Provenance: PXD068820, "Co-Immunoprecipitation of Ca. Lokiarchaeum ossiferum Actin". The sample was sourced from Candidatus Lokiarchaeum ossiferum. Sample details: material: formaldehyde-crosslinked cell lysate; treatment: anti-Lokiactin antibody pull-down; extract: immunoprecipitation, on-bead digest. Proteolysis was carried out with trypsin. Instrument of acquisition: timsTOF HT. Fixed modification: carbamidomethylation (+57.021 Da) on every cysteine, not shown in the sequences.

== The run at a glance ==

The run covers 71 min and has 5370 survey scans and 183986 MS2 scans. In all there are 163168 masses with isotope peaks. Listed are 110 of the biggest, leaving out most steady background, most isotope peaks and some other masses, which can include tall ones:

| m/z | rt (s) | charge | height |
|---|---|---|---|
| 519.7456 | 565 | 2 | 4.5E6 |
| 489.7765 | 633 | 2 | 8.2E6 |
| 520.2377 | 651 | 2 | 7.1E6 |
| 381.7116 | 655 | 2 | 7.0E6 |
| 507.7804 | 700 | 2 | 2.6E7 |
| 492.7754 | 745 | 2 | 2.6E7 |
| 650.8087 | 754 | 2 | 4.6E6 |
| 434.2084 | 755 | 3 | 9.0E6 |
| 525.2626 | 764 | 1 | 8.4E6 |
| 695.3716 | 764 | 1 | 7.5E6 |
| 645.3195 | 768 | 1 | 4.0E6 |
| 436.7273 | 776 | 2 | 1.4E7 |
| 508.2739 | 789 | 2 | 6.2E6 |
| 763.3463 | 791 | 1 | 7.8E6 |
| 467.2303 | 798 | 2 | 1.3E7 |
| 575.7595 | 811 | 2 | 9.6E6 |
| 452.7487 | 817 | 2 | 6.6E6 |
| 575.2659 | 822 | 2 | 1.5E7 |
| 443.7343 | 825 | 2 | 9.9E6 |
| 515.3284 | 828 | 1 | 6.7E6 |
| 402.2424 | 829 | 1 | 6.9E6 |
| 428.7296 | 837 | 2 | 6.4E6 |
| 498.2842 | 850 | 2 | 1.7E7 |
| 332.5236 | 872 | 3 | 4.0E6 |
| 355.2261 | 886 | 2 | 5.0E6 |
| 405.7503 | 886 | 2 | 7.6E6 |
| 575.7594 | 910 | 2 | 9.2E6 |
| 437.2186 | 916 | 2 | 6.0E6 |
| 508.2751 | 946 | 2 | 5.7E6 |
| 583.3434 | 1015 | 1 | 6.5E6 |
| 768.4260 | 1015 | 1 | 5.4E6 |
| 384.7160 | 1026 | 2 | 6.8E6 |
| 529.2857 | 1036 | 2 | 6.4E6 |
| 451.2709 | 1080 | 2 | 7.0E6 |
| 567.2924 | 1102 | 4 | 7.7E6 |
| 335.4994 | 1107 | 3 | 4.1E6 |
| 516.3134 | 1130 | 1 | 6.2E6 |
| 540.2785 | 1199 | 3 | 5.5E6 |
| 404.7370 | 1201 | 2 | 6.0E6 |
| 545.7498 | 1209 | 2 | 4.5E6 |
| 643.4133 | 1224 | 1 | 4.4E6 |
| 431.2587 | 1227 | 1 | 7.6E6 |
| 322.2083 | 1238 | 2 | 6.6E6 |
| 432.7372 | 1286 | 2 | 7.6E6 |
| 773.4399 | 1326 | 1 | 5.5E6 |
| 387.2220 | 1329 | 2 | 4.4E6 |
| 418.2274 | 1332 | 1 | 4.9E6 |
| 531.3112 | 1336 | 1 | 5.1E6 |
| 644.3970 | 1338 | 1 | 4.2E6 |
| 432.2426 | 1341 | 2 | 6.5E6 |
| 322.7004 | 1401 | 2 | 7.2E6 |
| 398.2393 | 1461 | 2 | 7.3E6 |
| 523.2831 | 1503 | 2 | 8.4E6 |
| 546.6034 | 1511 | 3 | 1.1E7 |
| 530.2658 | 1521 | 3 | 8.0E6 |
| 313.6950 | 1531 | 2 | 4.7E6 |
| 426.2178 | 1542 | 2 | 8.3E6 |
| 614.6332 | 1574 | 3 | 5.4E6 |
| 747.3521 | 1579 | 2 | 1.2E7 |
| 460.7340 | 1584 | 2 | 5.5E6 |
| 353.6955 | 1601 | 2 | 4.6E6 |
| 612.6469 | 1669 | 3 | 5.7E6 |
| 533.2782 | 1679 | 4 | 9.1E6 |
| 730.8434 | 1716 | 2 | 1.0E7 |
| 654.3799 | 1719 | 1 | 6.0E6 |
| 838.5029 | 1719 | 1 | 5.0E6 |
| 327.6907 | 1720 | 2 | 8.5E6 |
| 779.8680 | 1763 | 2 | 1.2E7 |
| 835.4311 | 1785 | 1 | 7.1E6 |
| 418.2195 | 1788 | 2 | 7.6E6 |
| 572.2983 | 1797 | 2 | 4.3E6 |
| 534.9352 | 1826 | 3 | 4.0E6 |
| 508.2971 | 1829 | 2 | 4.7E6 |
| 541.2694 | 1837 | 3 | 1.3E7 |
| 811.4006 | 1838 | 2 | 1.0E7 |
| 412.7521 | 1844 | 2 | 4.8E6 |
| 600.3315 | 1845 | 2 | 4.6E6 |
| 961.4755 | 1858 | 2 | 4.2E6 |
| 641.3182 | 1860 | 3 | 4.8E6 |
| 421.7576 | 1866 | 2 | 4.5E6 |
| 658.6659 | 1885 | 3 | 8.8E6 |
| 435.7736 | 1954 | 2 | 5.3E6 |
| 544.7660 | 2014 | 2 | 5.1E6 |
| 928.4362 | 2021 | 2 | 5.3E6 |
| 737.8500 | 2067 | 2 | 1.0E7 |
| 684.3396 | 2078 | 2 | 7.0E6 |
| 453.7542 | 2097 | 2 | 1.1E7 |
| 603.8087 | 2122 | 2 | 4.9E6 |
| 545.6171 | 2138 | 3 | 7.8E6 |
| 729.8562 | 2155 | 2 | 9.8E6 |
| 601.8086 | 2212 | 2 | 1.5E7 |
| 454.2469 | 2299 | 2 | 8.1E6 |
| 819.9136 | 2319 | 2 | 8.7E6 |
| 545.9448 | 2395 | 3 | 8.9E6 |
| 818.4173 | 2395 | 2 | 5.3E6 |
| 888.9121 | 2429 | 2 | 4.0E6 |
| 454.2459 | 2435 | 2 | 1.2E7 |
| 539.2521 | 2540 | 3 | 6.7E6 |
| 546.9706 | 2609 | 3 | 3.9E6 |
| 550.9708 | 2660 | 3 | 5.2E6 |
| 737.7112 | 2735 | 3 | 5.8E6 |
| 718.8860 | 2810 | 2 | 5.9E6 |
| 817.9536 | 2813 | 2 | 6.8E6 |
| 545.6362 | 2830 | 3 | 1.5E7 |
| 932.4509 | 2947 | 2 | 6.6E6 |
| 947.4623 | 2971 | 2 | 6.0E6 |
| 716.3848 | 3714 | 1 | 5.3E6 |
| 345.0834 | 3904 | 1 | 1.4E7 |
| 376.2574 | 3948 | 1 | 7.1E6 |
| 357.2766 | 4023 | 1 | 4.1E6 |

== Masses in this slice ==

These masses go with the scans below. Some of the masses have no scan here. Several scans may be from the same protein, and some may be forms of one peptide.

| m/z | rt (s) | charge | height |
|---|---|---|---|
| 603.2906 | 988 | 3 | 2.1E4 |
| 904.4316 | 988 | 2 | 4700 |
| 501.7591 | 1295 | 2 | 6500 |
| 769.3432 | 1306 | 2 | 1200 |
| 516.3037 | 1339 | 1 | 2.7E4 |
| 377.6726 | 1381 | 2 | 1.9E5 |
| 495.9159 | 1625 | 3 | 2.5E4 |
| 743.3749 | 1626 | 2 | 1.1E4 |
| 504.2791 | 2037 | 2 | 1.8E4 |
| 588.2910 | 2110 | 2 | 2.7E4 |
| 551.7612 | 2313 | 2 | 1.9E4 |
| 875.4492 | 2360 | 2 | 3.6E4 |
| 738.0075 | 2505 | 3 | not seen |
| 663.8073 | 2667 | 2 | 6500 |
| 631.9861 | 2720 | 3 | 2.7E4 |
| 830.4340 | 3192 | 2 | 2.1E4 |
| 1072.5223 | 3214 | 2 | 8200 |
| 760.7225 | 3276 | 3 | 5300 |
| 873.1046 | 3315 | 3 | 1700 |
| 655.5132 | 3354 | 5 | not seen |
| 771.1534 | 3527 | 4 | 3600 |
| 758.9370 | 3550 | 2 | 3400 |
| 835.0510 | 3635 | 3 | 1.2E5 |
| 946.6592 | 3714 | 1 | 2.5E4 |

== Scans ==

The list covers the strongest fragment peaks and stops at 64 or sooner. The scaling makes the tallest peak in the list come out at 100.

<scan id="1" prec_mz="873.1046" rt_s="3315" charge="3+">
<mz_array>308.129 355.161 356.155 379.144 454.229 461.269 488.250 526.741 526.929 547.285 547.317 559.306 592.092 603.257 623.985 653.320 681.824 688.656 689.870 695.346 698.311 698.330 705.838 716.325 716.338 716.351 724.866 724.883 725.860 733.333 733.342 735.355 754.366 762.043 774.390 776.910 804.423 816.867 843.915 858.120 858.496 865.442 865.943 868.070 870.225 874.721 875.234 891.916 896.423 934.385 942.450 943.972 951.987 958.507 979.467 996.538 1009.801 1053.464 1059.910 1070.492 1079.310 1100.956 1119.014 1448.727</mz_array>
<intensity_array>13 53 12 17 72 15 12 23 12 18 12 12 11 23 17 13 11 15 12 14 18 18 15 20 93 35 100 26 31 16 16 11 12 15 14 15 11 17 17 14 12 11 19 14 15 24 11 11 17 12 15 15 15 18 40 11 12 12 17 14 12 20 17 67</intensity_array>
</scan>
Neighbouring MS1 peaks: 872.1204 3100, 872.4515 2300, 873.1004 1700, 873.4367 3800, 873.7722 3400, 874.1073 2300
Explained peaks:
461.27 → y5
865.44 → y8 +MIC
979.47 → y9 +N
1448.73 → y14
724.87 → y14²⁺
774.39 → y15²⁺ +V
603.26 → b7
716.34 → b8 +I
1070.49 → b11 +PQE
716.35 → y14-NH3²⁺
698.33 → b8-H2O
1053.46 → b11-NH3
355.16 → internal PQE
454.23 → internal PQEV
Proposed sequence: QASMGAGIPQEVPASTINMICGSGLK, probability 90%
Source protein: 3-ketoacyl-CoA thiolase (NEF87_002392, A0ABY6HTA3)

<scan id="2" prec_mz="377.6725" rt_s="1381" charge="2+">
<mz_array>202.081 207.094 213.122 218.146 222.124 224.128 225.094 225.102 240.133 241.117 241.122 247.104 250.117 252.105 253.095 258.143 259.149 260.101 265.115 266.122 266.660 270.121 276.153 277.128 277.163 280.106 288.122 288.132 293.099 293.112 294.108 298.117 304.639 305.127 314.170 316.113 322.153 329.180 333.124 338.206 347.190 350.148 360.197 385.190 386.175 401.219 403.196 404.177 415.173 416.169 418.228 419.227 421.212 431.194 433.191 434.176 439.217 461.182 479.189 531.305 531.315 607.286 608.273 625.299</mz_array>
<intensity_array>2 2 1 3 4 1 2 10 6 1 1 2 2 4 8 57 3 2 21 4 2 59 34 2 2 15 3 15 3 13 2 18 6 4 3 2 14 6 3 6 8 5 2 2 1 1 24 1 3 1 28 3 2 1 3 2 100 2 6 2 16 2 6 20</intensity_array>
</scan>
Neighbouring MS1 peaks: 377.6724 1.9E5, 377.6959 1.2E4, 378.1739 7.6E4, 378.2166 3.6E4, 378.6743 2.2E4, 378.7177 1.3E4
Explained peaks: -
Proposed sequence: unknown

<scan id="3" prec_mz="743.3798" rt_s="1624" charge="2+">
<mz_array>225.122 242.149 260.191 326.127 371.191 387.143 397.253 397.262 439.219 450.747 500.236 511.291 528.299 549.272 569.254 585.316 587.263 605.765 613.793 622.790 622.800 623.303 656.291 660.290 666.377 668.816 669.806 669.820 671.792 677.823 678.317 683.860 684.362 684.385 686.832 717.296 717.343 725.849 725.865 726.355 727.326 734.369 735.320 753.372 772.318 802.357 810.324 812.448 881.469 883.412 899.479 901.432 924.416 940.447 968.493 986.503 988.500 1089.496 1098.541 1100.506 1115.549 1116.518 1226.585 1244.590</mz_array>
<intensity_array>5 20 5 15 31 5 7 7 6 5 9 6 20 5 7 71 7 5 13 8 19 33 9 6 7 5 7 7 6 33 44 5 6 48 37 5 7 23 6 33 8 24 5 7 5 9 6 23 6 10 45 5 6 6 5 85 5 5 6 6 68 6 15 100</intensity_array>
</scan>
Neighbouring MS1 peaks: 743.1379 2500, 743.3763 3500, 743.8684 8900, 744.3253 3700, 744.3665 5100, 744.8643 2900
Explained peaks:
397.25 → y3 +HLK
528.30 → y4 +M
585.32 → y5 +G
684.39 → y6 +V
812.45 → y7 +Q
899.48 → y8 +S
986.50 → y9 +S
1115.55 → y10 +E
1244.59 → y11 +E
622.80 → y11²⁺
686.83 → y12²⁺ +Q
242.15 → b2 +LQ
371.19 → b3 +E
500.24 → b4 +E
587.26 → b5 +S
802.36 → b7 +SQ
901.43 → b8 +V
1089.50 → b10 +GM
881.47 → y8-H2O
968.49 → y9-H2O
1098.54 → y10-NH3
549.27 → y10-H2O²⁺
1226.59 → y11-H2O
613.79 → y11-H2O²⁺
677.82 → y12-H2O²⁺
678.32 → y12-NH3²⁺
225.12 → b2-NH3
569.25 → b5-H2O
656.29 → b6-H2O
883.41 → b8-H2O
940.45 → b9-H2O
734.37 → precursor-H2O²⁺
326.13 → internal GMH
Proposed sequence: LQEESSQVGMHLK, probability 99%
Source protein: Gelsolin-like domain-containing protein (NEF87_000666, A0ABY6HLJ2)

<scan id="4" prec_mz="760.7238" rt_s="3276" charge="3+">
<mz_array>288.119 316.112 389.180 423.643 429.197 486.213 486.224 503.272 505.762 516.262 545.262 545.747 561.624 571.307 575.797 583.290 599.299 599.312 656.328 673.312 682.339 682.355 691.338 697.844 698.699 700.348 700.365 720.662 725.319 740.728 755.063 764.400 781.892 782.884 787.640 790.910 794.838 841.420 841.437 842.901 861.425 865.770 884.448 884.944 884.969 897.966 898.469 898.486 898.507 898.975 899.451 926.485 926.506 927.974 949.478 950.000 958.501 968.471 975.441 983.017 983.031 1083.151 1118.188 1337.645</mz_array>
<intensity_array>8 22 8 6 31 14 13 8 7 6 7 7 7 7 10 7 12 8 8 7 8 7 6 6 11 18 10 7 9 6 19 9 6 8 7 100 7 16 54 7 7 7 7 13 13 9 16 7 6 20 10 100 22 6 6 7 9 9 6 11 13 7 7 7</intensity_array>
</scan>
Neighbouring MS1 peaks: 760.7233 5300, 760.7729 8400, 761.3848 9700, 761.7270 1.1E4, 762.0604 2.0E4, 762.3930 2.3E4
Explained peaks:
968.47 → y10
790.91 → y16²⁺
841.44 → y17²⁺ +T
897.97 → y18²⁺ +L
926.49 → y19²⁺ +G
983.03 → y20²⁺ +L
698.70 → y21³⁺ +E
316.11 → b3 +ADE
429.20 → b4 +L
486.22 → b5 +G
599.30 → b6 +L
700.35 → b7 +T
656.33 → y7-NH3
781.89 → y16-H2O²⁺
682.34 → b7-H2O
288.12 → a3
571.31 → a6
898.47 → y18²⁺ 13C
898.98 → y18²⁺ 13C2
Proposed sequence: ADELGLTPMATIVSHASAGVDPK, probability 90%
Source protein: 3-ketoacyl-CoA thiolase (NEF87_002392, A0ABY6HTA3)

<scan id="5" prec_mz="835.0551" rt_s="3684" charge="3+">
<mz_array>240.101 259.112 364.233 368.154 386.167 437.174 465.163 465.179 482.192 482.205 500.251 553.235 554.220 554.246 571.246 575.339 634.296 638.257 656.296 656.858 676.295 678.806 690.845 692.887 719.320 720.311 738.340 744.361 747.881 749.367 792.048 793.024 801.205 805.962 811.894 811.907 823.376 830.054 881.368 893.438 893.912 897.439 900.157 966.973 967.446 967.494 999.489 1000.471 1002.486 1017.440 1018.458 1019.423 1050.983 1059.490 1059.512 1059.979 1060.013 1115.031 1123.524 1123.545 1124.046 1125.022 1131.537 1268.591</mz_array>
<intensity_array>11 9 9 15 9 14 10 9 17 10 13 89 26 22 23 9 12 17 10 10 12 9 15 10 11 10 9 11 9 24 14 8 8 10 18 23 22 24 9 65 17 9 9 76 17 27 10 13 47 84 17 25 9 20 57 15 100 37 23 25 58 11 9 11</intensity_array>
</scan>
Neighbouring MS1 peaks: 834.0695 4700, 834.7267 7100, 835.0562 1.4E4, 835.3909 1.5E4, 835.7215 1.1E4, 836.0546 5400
Explained peaks:
999.49 → y8
500.25 → y8²⁺
634.30 → y10²⁺ +HM
690.85 → y11²⁺ +L
811.91 → y13²⁺ +EI
893.44 → y14²⁺ +Y
966.97 → y15²⁺ +F
1002.49 → y16²⁺ +A
1059.51 → y17²⁺ +N
1123.55 → y18²⁺ +Q
749.37 → y18³⁺
792.05 → y19³⁺ +Q
386.17 → b3 +EQQ
571.25 → b5 +NA
881.37 → b7 +FY
1123.52 → b9 +EI
1050.98 → y17-NH3²⁺
1115.03 → y18-NH3²⁺
240.10 → b2-H2O
368.15 → b3-H2O
482.21 → b4-H2O
553.24 → b5-H2O
554.22 → b5-NH3
678.81 → b11-NH3²⁺
364.23 → internal ILH
1060.01 → y17²⁺ 13C
1124.05 → y18²⁺ 13C
Proposed sequence: EQQNAFYEILHMPNLNEEQR, probability 40%

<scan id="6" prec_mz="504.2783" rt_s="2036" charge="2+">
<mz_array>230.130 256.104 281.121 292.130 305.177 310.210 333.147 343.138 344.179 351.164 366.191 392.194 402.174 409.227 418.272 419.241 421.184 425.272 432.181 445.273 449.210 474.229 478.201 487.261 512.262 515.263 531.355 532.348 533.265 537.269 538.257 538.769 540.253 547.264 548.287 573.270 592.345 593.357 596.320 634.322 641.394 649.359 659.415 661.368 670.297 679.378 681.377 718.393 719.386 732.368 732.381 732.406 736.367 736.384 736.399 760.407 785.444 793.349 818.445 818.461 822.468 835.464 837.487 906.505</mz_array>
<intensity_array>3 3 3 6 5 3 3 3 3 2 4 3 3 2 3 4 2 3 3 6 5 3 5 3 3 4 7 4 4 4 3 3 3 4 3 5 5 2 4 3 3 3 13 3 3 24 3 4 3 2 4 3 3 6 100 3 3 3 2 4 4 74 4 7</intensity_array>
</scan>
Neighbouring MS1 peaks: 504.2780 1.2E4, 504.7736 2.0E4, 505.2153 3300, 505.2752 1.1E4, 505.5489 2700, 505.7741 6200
Explained peaks:
445.27 → y5
592.35 → y6 +F
679.38 → y7 +S
736.40 → y8 +G
835.46 → y9 +V
906.51 → y10 +A
661.37 → y7-H2O
718.39 → y8-H2O
818.45 → y9-NH3
292.13 → internal GSF
Proposed sequence: TAVGSFGGALK, probability 99%
Source protein: 3-ketoacyl-CoA thiolase (NEF87_002392, A0ABY6HTA3)

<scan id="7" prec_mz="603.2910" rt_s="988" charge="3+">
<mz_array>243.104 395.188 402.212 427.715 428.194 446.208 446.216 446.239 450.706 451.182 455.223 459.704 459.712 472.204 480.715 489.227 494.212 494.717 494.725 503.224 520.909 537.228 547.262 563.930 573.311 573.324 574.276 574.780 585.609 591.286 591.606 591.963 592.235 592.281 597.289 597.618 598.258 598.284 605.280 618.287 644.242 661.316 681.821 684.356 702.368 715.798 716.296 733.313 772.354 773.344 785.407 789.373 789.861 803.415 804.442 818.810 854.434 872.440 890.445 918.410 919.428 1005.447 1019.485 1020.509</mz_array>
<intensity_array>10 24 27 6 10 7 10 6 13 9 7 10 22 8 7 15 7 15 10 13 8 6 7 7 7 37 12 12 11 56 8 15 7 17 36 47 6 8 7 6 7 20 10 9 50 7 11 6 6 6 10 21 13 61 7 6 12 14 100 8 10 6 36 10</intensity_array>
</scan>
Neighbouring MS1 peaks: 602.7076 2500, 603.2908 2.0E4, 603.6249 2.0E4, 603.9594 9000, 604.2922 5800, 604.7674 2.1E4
Explained peaks:
573.32 → y5
702.37 → y6 +E
803.42 → y7 +T
402.21 → y7²⁺
890.45 → y8 +S
1019.49 → y9 +E
574.28 → y10²⁺ +Q
681.82 → y12²⁺ +TN
789.86 → y14²⁺ +TD
446.22 → b4
547.26 → b5 +T
661.32 → b6 +N
789.37 → b7 +Q
395.19 → b7²⁺
918.41 → b8 +E
459.71 → b8²⁺
1005.45 → b9 +S
503.22 → b9²⁺
733.31 → b13²⁺
684.36 → y6-H2O
785.41 → y7-H2O
872.44 → y8-H2O
772.35 → b7-NH3
450.71 → b8-H2O²⁺
494.72 → b9-NH3²⁺
773.34 → b14-NH3²⁺
597.29 → precursor-H2O³⁺
597.62 → precursor-NH3³⁺
574.78 → y10²⁺ 13C
Proposed sequence: TKTDTNQESTEETPVK, probability 99%
Source protein: Gelsolin-like domain-containing protein (NEF87_000666, A0ABY6HLJ2)

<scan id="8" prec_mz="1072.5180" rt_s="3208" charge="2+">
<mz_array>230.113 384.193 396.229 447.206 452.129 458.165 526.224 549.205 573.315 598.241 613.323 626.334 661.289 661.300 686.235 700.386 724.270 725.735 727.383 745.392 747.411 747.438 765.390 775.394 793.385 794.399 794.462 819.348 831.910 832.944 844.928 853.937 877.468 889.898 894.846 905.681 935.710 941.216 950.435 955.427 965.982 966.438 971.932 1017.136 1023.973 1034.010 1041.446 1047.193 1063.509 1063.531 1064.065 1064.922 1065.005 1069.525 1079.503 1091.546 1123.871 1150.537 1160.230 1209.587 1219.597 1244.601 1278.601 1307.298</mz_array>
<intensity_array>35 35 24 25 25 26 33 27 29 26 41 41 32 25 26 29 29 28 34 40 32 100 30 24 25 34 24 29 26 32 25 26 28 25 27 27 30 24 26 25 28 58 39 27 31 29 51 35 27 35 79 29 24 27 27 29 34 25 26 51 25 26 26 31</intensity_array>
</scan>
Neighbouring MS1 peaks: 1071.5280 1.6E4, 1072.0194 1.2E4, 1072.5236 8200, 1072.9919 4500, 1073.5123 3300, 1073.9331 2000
Explained peaks:
573.32 → y6
793.39 → y8 +GY
1150.54 → b10
1278.60 → b11 +Q
Proposed sequence: VDEVFMGCVLQAGYGQGVGR with an M+2 precursor, probability 30%
Source protein: 3-ketoacyl-CoA thiolase (NEF87_002392, A0ABY6HTA3), if the peptide is right

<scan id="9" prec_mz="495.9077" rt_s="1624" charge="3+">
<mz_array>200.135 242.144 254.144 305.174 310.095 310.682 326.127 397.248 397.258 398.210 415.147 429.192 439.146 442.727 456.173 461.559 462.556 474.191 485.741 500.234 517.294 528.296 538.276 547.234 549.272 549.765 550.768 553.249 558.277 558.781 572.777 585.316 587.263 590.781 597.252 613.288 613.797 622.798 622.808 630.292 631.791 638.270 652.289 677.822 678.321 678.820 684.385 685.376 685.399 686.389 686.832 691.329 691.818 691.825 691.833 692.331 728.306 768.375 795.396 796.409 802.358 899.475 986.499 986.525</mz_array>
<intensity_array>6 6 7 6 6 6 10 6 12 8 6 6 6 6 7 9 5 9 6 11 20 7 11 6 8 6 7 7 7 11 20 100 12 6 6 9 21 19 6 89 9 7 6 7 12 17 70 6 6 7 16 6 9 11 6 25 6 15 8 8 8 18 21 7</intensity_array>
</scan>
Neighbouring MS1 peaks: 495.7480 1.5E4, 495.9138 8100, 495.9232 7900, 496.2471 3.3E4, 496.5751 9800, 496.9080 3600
Same neutral mass as scan 3, in a different charge state and at about the same time. The peaks in common include that scan's y3, y4, y5, y6, y8, y9, y11²⁺ and y12²⁺.
Explained peaks:
397.26 → y3 +HLK
528.30 → y4 +M
585.32 → y5 +G
684.39 → y6 +V
899.48 → y8 +SQ
986.50 → y9 +S
558.28 → y10²⁺ +E
622.80 → y11²⁺ +E
686.83 → y12²⁺ +Q
500.23 → b4
587.26 → b5 +S
802.36 → b7 +SQ
398.21 → y7-NH3²⁺
549.27 → y10-H2O²⁺
549.77 → y10-NH3²⁺
613.80 → y11-H2O²⁺
677.82 → y12-H2O²⁺
678.32 → y12-NH3²⁺
326.13 → internal GMH
678.82 → y12-NH3²⁺ 13C
Proposed sequence: LQEESSQVGMHLK, probability 90%
Source protein: Gelsolin-like domain-containing protein (NEF87_000666, A0ABY6HLJ2)

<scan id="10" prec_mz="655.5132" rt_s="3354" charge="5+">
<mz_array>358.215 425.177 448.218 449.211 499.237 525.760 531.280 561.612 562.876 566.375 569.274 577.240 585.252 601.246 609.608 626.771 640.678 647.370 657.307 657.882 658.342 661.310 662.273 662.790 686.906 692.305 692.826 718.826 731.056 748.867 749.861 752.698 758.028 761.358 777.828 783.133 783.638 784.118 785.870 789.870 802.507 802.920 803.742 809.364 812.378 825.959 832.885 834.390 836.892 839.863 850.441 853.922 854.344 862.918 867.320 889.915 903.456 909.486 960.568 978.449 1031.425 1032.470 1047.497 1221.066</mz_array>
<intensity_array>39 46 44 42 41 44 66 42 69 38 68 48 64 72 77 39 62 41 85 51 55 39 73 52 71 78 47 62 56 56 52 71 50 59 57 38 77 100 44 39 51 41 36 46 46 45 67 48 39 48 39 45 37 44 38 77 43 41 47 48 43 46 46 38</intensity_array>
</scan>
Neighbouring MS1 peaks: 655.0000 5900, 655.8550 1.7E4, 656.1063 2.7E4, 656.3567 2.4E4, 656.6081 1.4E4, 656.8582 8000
Explained peaks:
531.28 → y4
585.25 → y9²⁺
748.87 → y12²⁺ +ILT
862.92 → y14²⁺ +DL
626.77 → b11²⁺
662.27 → b12²⁺ +A
718.83 → b13²⁺ +I
832.89 → b15²⁺ +LD
853.92 → y14-H2O²⁺
Proposed sequence: SGPNRSEEEEHAILDLILTHDCPENLER, probability 90%
Source protein: Gelsolin-like domain-containing protein (NEF87_000666, A0ABY6HLJ2)

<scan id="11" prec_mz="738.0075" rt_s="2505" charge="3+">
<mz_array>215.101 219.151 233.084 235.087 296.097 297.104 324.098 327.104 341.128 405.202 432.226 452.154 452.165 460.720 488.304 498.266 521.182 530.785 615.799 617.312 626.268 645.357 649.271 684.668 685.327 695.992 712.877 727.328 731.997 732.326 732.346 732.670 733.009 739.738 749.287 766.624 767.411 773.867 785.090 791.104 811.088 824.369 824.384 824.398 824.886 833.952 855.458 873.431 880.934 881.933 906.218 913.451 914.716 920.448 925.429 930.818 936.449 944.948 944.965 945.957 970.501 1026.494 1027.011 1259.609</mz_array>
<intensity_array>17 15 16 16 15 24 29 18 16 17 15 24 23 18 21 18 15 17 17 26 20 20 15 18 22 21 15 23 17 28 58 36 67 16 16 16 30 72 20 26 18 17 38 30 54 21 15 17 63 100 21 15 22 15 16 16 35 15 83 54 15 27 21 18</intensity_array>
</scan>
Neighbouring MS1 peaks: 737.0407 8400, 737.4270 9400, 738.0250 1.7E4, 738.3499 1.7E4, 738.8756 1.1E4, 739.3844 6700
Explained peaks:
488.30 → y4
773.87 → y13²⁺
824.38 → y14²⁺ +T
880.93 → y15²⁺ +L
944.97 → y16²⁺ +Q
1026.49 → y17²⁺ +Y
684.67 → y17³⁺
324.10 → b2 +CY
452.17 → b3 +Q
936.45 → y16-NH3²⁺
649.27 → b5-NH3
732.00 → precursor-H2O³⁺
732.33 → precursor-NH3³⁺
824.89 → y14²⁺ 13C
Proposed sequence: CYQLTDDGEREELDVELK, probability 90%
Source protein: Gelsolin-like domain-containing protein (NEF87_000666, A0ABY6HLJ2)

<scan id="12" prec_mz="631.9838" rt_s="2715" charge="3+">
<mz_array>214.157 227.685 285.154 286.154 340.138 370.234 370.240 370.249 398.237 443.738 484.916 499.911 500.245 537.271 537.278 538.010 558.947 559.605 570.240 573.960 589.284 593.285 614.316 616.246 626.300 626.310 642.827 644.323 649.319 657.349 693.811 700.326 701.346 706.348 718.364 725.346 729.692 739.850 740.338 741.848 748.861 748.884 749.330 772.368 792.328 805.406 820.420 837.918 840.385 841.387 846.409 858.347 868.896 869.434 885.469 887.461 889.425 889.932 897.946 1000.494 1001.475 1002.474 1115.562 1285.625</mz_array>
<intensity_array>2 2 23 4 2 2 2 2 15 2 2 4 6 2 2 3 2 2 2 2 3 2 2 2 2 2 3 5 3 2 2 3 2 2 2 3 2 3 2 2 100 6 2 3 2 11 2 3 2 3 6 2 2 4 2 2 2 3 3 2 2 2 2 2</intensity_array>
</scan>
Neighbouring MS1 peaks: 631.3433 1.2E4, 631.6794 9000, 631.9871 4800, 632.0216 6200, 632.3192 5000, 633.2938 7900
Explained peaks:
657.35 → y5
772.37 → y6 +D
885.47 → y7 +I
1000.49 → y8 +D
614.32 → y10²⁺ +NI
642.83 → y11²⁺ +G
700.33 → y12²⁺ +D
748.86 → y13²⁺ +P
805.41 → y14²⁺ +I
537.27 → y14³⁺
869.43 → y15²⁺ +Q
897.95 → y16²⁺ +G
285.15 → b3 +VGQ
398.24 → b4 +I
739.85 → y13-H2O²⁺
740.34 → y13-NH3²⁺
889.43 → y16-NH3²⁺
593.29 → b6-NH3
649.32 → b7-H2O
626.31 → precursor-NH3³⁺
889.93 → y16-NH3²⁺ 13C
Proposed sequence: VGQIPDGNIDIDTHMLR, probability 99%
Source protein: Gelsolin-like domain-containing protein (NEF87_000666, A0ABY6HLJ2)

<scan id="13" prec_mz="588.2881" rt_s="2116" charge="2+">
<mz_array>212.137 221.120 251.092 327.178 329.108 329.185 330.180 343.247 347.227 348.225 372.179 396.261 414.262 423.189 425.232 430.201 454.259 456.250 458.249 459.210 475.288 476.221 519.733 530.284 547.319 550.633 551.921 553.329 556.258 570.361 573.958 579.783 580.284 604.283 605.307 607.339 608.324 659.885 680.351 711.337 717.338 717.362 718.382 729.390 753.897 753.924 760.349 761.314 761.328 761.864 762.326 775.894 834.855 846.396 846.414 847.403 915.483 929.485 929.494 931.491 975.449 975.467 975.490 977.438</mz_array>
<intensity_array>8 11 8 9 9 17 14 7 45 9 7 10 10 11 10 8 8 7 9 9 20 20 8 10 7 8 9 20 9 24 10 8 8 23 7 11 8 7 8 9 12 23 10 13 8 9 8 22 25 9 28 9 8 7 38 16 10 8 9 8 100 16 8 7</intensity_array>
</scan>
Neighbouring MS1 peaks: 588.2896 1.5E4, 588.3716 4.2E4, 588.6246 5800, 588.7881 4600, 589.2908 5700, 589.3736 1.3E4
Explained peaks:
476.22 → y3 +WDR
604.28 → y4 +Q
717.36 → y5 +I
846.41 → y6 +E
975.45 → y7 +E
459.21 → b4
579.78 → precursor-NH3²⁺
580.28 → precursor-NH3²⁺ 13C
Proposed sequence: TVEEIQWDR, probability 99%
Source protein: Gelsolin-like domain-containing protein (NEF87_000666, A0ABY6HLJ2)

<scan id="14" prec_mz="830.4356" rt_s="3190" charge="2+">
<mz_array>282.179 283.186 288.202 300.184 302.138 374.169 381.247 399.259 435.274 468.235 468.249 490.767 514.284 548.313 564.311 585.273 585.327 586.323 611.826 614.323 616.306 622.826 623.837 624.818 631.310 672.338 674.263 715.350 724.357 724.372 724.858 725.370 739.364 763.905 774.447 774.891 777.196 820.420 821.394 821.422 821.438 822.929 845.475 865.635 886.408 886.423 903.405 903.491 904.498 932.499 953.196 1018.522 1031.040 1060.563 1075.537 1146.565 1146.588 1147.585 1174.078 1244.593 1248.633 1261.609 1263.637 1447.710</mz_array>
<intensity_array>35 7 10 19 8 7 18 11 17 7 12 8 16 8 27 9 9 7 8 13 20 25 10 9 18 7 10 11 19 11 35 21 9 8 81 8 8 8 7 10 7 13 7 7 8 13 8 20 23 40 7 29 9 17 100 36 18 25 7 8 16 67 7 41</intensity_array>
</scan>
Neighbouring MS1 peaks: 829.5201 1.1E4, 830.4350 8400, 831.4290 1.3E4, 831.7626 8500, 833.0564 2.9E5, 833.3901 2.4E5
Explained peaks:
288.20 → y2 +LR
435.27 → y3 +F
564.31 → y4 +E
774.45 → y6 +PI
903.49 → y7 +E
1018.52 → y8 +D
1075.54 → y9 +G
1146.59 → y10 +A
1261.61 → y11 +D
631.31 → y11²⁺
1447.71 → y13 +SV
724.36 → y13²⁺
399.26 → b4
514.28 → b5 +D
585.33 → b6 +A
886.41 → b9 +GDE
1244.59 → y11-NH3
672.34 → y12-NH3²⁺
715.35 → y13-H2O²⁺
282.18 → b3-H2O
381.25 → b4-H2O
739.36 → b8-H2O
821.42 → precursor-H2O²⁺
1147.59 → y10 13C
Proposed sequence: IVSVDAGDEPIEFLR, probability 99%
Source protein: Gelsolin-like domain-containing protein (NEF87_000666, A0ABY6HLJ2)

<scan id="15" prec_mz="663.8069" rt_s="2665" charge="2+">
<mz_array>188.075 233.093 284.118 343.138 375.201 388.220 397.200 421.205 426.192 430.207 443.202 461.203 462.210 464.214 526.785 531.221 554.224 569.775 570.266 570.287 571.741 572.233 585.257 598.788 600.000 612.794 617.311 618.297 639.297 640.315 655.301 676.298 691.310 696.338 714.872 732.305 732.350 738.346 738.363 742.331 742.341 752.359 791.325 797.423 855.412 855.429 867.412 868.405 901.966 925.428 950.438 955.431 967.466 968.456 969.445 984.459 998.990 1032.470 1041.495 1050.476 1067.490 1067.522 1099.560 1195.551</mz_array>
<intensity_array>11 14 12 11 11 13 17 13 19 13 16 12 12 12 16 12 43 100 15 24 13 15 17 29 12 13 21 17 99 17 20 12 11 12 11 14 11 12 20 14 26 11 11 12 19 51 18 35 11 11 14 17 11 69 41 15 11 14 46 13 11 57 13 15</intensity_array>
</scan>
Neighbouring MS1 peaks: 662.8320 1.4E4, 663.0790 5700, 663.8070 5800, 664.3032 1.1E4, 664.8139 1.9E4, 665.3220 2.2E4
Explained peaks:
742.34 → y6
855.43 → y7 +L
984.46 → y8 +E
1041.50 → y9 +G
569.78 → y10²⁺ +P
1195.55 → y11 +G
343.14 → b4
655.30 → precursor-NH3²⁺
Proposed sequence: MGPGELYDSMVK, probability 99%
Source protein: 3-ketoacyl-CoA thiolase (NEF87_002392, A0ABY6HTA3)

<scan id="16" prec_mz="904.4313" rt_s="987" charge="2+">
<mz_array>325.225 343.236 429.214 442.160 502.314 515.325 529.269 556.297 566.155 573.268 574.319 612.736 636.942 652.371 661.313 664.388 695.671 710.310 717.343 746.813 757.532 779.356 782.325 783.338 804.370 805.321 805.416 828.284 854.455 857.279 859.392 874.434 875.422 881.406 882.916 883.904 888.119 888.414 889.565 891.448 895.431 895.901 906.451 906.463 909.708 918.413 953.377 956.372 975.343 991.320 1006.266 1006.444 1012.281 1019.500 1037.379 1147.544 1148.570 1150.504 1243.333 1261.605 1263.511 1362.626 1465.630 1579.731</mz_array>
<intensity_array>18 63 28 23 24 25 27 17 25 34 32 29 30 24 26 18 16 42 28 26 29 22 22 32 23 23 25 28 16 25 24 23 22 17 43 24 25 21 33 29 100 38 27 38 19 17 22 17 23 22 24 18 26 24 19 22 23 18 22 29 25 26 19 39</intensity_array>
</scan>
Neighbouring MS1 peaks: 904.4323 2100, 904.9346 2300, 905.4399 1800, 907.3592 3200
Same neutral mass as scan 7, at another charge and at about the same time. The peaks in common include that scan's b6, b8 and y9.
Explained peaks:
343.24 → y3 +PVK
1019.50 → y9
1147.54 → y10 +Q
1261.61 → y11 +N
1362.63 → y12 +T
661.31 → b6
918.41 → b8 +QE
1465.63 → b13
325.23 → y3-H2O
556.30 → y5-NH3
529.27 → b5-H2O
895.43 → precursor-H2O²⁺
895.90 → precursor-NH3²⁺
Proposed sequence: TKTDTNQESTEETPVK, probability 90%
Source protein: Gelsolin-like domain-containing protein (NEF87_000666, A0ABY6HLJ2)

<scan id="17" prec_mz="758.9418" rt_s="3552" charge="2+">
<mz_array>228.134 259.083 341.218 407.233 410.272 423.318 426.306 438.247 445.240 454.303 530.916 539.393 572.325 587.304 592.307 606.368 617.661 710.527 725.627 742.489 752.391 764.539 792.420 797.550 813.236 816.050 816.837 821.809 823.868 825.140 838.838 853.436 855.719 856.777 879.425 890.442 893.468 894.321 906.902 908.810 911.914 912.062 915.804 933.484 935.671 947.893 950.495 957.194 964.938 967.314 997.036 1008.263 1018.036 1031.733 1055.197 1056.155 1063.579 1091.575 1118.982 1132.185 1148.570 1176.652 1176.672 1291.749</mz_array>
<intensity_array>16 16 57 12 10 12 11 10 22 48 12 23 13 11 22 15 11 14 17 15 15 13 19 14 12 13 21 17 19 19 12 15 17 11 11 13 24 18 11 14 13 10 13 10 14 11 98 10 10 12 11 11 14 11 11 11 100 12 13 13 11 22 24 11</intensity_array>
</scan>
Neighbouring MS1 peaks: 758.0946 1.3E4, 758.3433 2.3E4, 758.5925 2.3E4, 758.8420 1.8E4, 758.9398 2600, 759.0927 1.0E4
Explained peaks:
445.24 → y4
592.31 → y5 +F
792.42 → y7 +SL
893.47 → y8 +T
950.50 → y9 +G
1063.58 → y10 +I
1176.67 → y11 +I
228.13 → b2 +LN
341.22 → b3 +I
454.30 → b4 +I
426.31 → a4
Proposed sequence: LNIIIGTSLFSPNK, probability 99%
Source protein: Gelsolin-like domain-containing protein (NEF87_000666, A0ABY6HLJ2)

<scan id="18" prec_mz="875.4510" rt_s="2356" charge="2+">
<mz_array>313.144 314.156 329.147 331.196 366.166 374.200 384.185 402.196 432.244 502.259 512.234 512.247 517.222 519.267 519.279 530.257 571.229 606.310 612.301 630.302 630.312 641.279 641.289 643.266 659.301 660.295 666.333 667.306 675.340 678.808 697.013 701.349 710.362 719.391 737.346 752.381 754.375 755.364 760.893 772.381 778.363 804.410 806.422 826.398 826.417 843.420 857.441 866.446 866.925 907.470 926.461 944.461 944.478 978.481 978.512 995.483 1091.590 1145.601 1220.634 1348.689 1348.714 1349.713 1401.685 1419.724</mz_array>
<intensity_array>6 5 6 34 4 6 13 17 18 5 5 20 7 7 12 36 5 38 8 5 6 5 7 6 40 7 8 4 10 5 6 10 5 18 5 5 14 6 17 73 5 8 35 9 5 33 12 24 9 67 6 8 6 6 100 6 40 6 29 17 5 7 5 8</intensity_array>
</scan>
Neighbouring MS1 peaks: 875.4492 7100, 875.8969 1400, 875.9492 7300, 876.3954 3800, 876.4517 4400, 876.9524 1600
Explained peaks:
331.20 → y3 +PSK
432.24 → y4 +T
519.28 → y5 +S
606.31 → y6 +S
719.39 → y7 +L
806.42 → y8 +S
907.47 → y9 +T
978.51 → y10 +A
1091.59 → y11 +I
1220.63 → y12 +E
1348.69 → y13 +Q
710.36 → y14²⁺ +A
760.89 → y15²⁺ +T
804.41 → y16²⁺ +S
402.20 → b5
530.26 → b6 +Q
659.30 → b7 +E
772.38 → b8 +I
843.42 → b9 +A
944.46 → b10 +T
666.33 → y13-NH3²⁺
752.38 → y15-NH3²⁺
313.14 → b4-H2O
384.19 → b5-H2O
512.25 → b6-H2O
641.29 → b7-H2O
754.38 → b8-H2O
755.36 → b8-NH3
826.40 → b9-NH3
926.46 → b10-H2O
1401.69 → b15-H2O
374.20 → a5
502.26 → a6
866.45 → precursor-H2O²⁺
866.93 → precursor-NH3²⁺
329.15 → internal AQE
Proposed sequence: AASTAQEIATSLSSTPSK, probability 99%
Source protein: Gelsolin-like domain-containing protein (NEF87_000666, A0ABY6HLJ2)

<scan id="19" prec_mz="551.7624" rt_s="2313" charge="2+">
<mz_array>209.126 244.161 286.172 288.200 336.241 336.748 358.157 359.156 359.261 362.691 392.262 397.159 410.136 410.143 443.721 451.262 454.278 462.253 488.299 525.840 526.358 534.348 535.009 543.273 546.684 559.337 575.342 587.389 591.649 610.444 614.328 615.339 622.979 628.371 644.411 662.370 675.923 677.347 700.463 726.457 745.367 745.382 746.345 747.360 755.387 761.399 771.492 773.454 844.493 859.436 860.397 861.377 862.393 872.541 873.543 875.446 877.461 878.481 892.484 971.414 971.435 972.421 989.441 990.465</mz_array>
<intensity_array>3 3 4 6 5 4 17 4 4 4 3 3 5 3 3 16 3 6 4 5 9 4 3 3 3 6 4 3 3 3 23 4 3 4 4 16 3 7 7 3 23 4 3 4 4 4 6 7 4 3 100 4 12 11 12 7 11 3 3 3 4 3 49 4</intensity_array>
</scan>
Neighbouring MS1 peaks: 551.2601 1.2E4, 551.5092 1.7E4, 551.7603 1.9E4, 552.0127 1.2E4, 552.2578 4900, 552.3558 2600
Explained peaks:
288.20 → y2 +IR
451.26 → y3 +Y
614.33 → y4 +Y
745.37 → y5 +M
860.40 → y6 +D
989.44 → y7 +E
358.16 → b3 +LED
971.44 → y7-H2O
972.42 → y7-NH3
410.14 → internal DMY
Proposed sequence: LEDMYYIR, probability 99%
Source protein: Gelsolin-like domain-containing protein (NEF87_000666, A0ABY6HLJ2)

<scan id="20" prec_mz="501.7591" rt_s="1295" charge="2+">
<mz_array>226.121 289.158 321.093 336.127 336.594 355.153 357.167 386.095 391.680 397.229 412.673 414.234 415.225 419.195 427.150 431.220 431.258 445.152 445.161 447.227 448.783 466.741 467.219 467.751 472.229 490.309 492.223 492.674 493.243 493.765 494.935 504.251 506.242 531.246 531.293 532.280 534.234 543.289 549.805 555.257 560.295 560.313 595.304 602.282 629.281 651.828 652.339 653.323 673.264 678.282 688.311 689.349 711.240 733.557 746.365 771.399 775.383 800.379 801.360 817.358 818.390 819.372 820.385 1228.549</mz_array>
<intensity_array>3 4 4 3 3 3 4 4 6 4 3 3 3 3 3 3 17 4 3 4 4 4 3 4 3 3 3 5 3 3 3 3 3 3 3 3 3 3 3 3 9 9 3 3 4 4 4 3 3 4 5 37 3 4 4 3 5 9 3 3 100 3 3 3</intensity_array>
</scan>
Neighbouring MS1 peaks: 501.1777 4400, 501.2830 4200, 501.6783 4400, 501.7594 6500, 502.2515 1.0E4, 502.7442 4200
Explained peaks:
431.26 → y4
560.31 → y5 +E
689.35 → y6 +E
818.39 → y7 +E
629.28 → b6
414.23 → y4-NH3
800.38 → y7-H2O
801.36 → y7-NH3
493.24 → precursor-NH3²⁺
445.16 → internal EEEG
Proposed sequence: AIEEEGLNK, probability 99%
Source protein: CoB--CoM heterodisulfide reductase iron-sulfur subunit A (NEF87_002003, A0ABY6HQC8)

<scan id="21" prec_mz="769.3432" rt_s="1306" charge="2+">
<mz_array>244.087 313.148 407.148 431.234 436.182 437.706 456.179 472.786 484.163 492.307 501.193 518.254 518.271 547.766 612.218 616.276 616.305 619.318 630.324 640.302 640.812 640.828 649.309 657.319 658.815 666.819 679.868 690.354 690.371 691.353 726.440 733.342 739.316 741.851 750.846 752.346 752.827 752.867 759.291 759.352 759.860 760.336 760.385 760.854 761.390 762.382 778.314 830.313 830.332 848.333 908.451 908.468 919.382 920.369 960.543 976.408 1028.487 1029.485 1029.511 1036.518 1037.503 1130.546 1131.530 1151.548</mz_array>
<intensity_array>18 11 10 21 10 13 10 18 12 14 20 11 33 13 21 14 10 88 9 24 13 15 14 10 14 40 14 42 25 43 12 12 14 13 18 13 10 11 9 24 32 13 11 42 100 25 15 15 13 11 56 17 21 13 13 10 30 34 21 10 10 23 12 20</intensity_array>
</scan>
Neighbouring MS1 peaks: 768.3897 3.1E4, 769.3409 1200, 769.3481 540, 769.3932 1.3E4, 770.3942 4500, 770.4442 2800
Explained peaks:
431.23 → y3 +QQR
518.27 → y4 +S
619.32 → y5 +T
690.35 → y6 +A
761.39 → y7 +A
908.45 → y8 +F
1036.52 → y9 +Q
1151.55 → y10 +D
640.30 → y11²⁺ +Q
848.33 → b7
919.38 → b8 +A
484.16 → b4-H2O
612.22 → b5-H2O
759.29 → b6-H2O
830.33 → b7-H2O
760.34 → precursor-H2O²⁺
501.19 → internal EQDQ
Proposed sequence: EEQDQFAATSQQR, probability 99%
Source protein: 3-ketoacyl-CoA thiolase (NEF87_002392, A0ABY6HTA3)

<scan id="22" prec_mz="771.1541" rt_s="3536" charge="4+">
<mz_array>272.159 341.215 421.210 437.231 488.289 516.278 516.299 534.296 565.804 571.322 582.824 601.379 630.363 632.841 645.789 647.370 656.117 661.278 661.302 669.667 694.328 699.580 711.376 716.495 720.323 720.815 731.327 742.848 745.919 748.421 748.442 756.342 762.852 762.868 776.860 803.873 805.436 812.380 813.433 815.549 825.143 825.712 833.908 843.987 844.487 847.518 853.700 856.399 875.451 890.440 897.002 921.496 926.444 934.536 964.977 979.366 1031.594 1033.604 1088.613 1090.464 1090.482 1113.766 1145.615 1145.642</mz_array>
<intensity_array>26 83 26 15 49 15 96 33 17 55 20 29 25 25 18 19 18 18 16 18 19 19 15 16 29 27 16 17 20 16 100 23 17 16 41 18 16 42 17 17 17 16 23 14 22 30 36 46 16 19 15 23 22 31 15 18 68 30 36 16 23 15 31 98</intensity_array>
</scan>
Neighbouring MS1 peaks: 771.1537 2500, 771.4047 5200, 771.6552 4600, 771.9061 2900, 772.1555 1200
Explained peaks: -
Proposed sequence: no reliable match

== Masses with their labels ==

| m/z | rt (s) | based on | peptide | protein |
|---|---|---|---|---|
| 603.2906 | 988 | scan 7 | TKTDTNQESTEETPVK | Gelsolin-like domain-containing protein (A0ABY6HLJ2) |
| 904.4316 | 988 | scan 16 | TKTDTNQESTEETPVK | Gelsolin-like domain-containing protein (A0ABY6HLJ2) |
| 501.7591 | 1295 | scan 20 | AIEEEGLNK | CoB--CoM heterodisulfide reductase iron-sulfur subunit A (A0ABY6HQC8) |
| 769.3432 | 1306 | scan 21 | EEQDQFAATSQQR | 3-ketoacyl-CoA thiolase (A0ABY6HTA3) |
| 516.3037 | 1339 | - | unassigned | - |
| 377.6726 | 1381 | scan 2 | unassigned | - |
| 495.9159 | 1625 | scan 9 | LQEESSQVGMHLK | Gelsolin-like domain-containing protein (A0ABY6HLJ2) |
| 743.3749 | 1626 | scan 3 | LQEESSQVGMHLK | Gelsolin-like domain-containing protein (A0ABY6HLJ2) |
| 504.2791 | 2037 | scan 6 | TAVGSFGGALK | 3-ketoacyl-CoA thiolase (A0ABY6HTA3) |
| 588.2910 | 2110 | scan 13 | TVEEIQWDR | Gelsolin-like domain-containing protein (A0ABY6HLJ2) |
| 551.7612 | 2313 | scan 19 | LEDMYYIR | Gelsolin-like domain-containing protein (A0ABY6HLJ2) |
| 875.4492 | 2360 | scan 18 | AASTAQEIATSLSSTPSK | Gelsolin-like domain-containing protein (A0ABY6HLJ2) |
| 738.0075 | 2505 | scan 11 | CYQLTDDGEREELDVELK | Gelsolin-like domain-containing protein (A0ABY6HLJ2) |
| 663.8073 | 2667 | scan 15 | MGPGELYDSMVK | 3-ketoacyl-CoA thiolase (A0ABY6HTA3) |
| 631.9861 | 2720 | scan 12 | VGQIPDGNIDIDTHMLR | Gelsolin-like domain-containing protein (A0ABY6HLJ2) |
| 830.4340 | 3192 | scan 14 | IVSVDAGDEPIEFLR | Gelsolin-like domain-containing protein (A0ABY6HLJ2) |
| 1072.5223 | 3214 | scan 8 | VDEVFMGCVLQAGYGQGVGR with an M+2 precursor (only a guess) | 3-ketoacyl-CoA thiolase (A0ABY6HTA3), if the peptide is right |
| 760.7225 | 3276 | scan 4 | ADELGLTPMATIVSHASAGVDPK | 3-ketoacyl-CoA thiolase (A0ABY6HTA3) |
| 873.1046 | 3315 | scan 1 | QASMGAGIPQEVPASTINMICGSGLK | 3-ketoacyl-CoA thiolase (A0ABY6HTA3) |
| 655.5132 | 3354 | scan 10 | SGPNRSEEEEHAILDLILTHDCPENLER | Gelsolin-like domain-containing protein (A0ABY6HLJ2) |
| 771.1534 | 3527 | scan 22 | unassigned | - |
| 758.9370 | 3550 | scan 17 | LNIIIGTSLFSPNK | Gelsolin-like domain-containing protein (A0ABY6HLJ2) |
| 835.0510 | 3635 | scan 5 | EQQNAFYEILHMPNLNEEQR (only a guess) | - |
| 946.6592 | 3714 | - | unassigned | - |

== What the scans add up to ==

- Scans 1, 4, 6, 15 and 21: 5 peptides of 3-ketoacyl-CoA thiolase (NEF87_002392, A0ABY6HTA3). These scans cover residues 12-22, 68-93, 134-145, 173-185 and 265-287 of its 392 residues. Scan 8 may belong here too.
- Scans 3, 7, 9, 10, 11, 12, 13, 14, 16, 17, 18 and 19: 10 peptides of Gelsolin-like domain-containing protein (NEF87_000666, A0ABY6HLJ2). These scans cover residues 12-29, 74-101, 116-123, 170-187, 215-256, 265-290 and 306-321 of its 346 residues.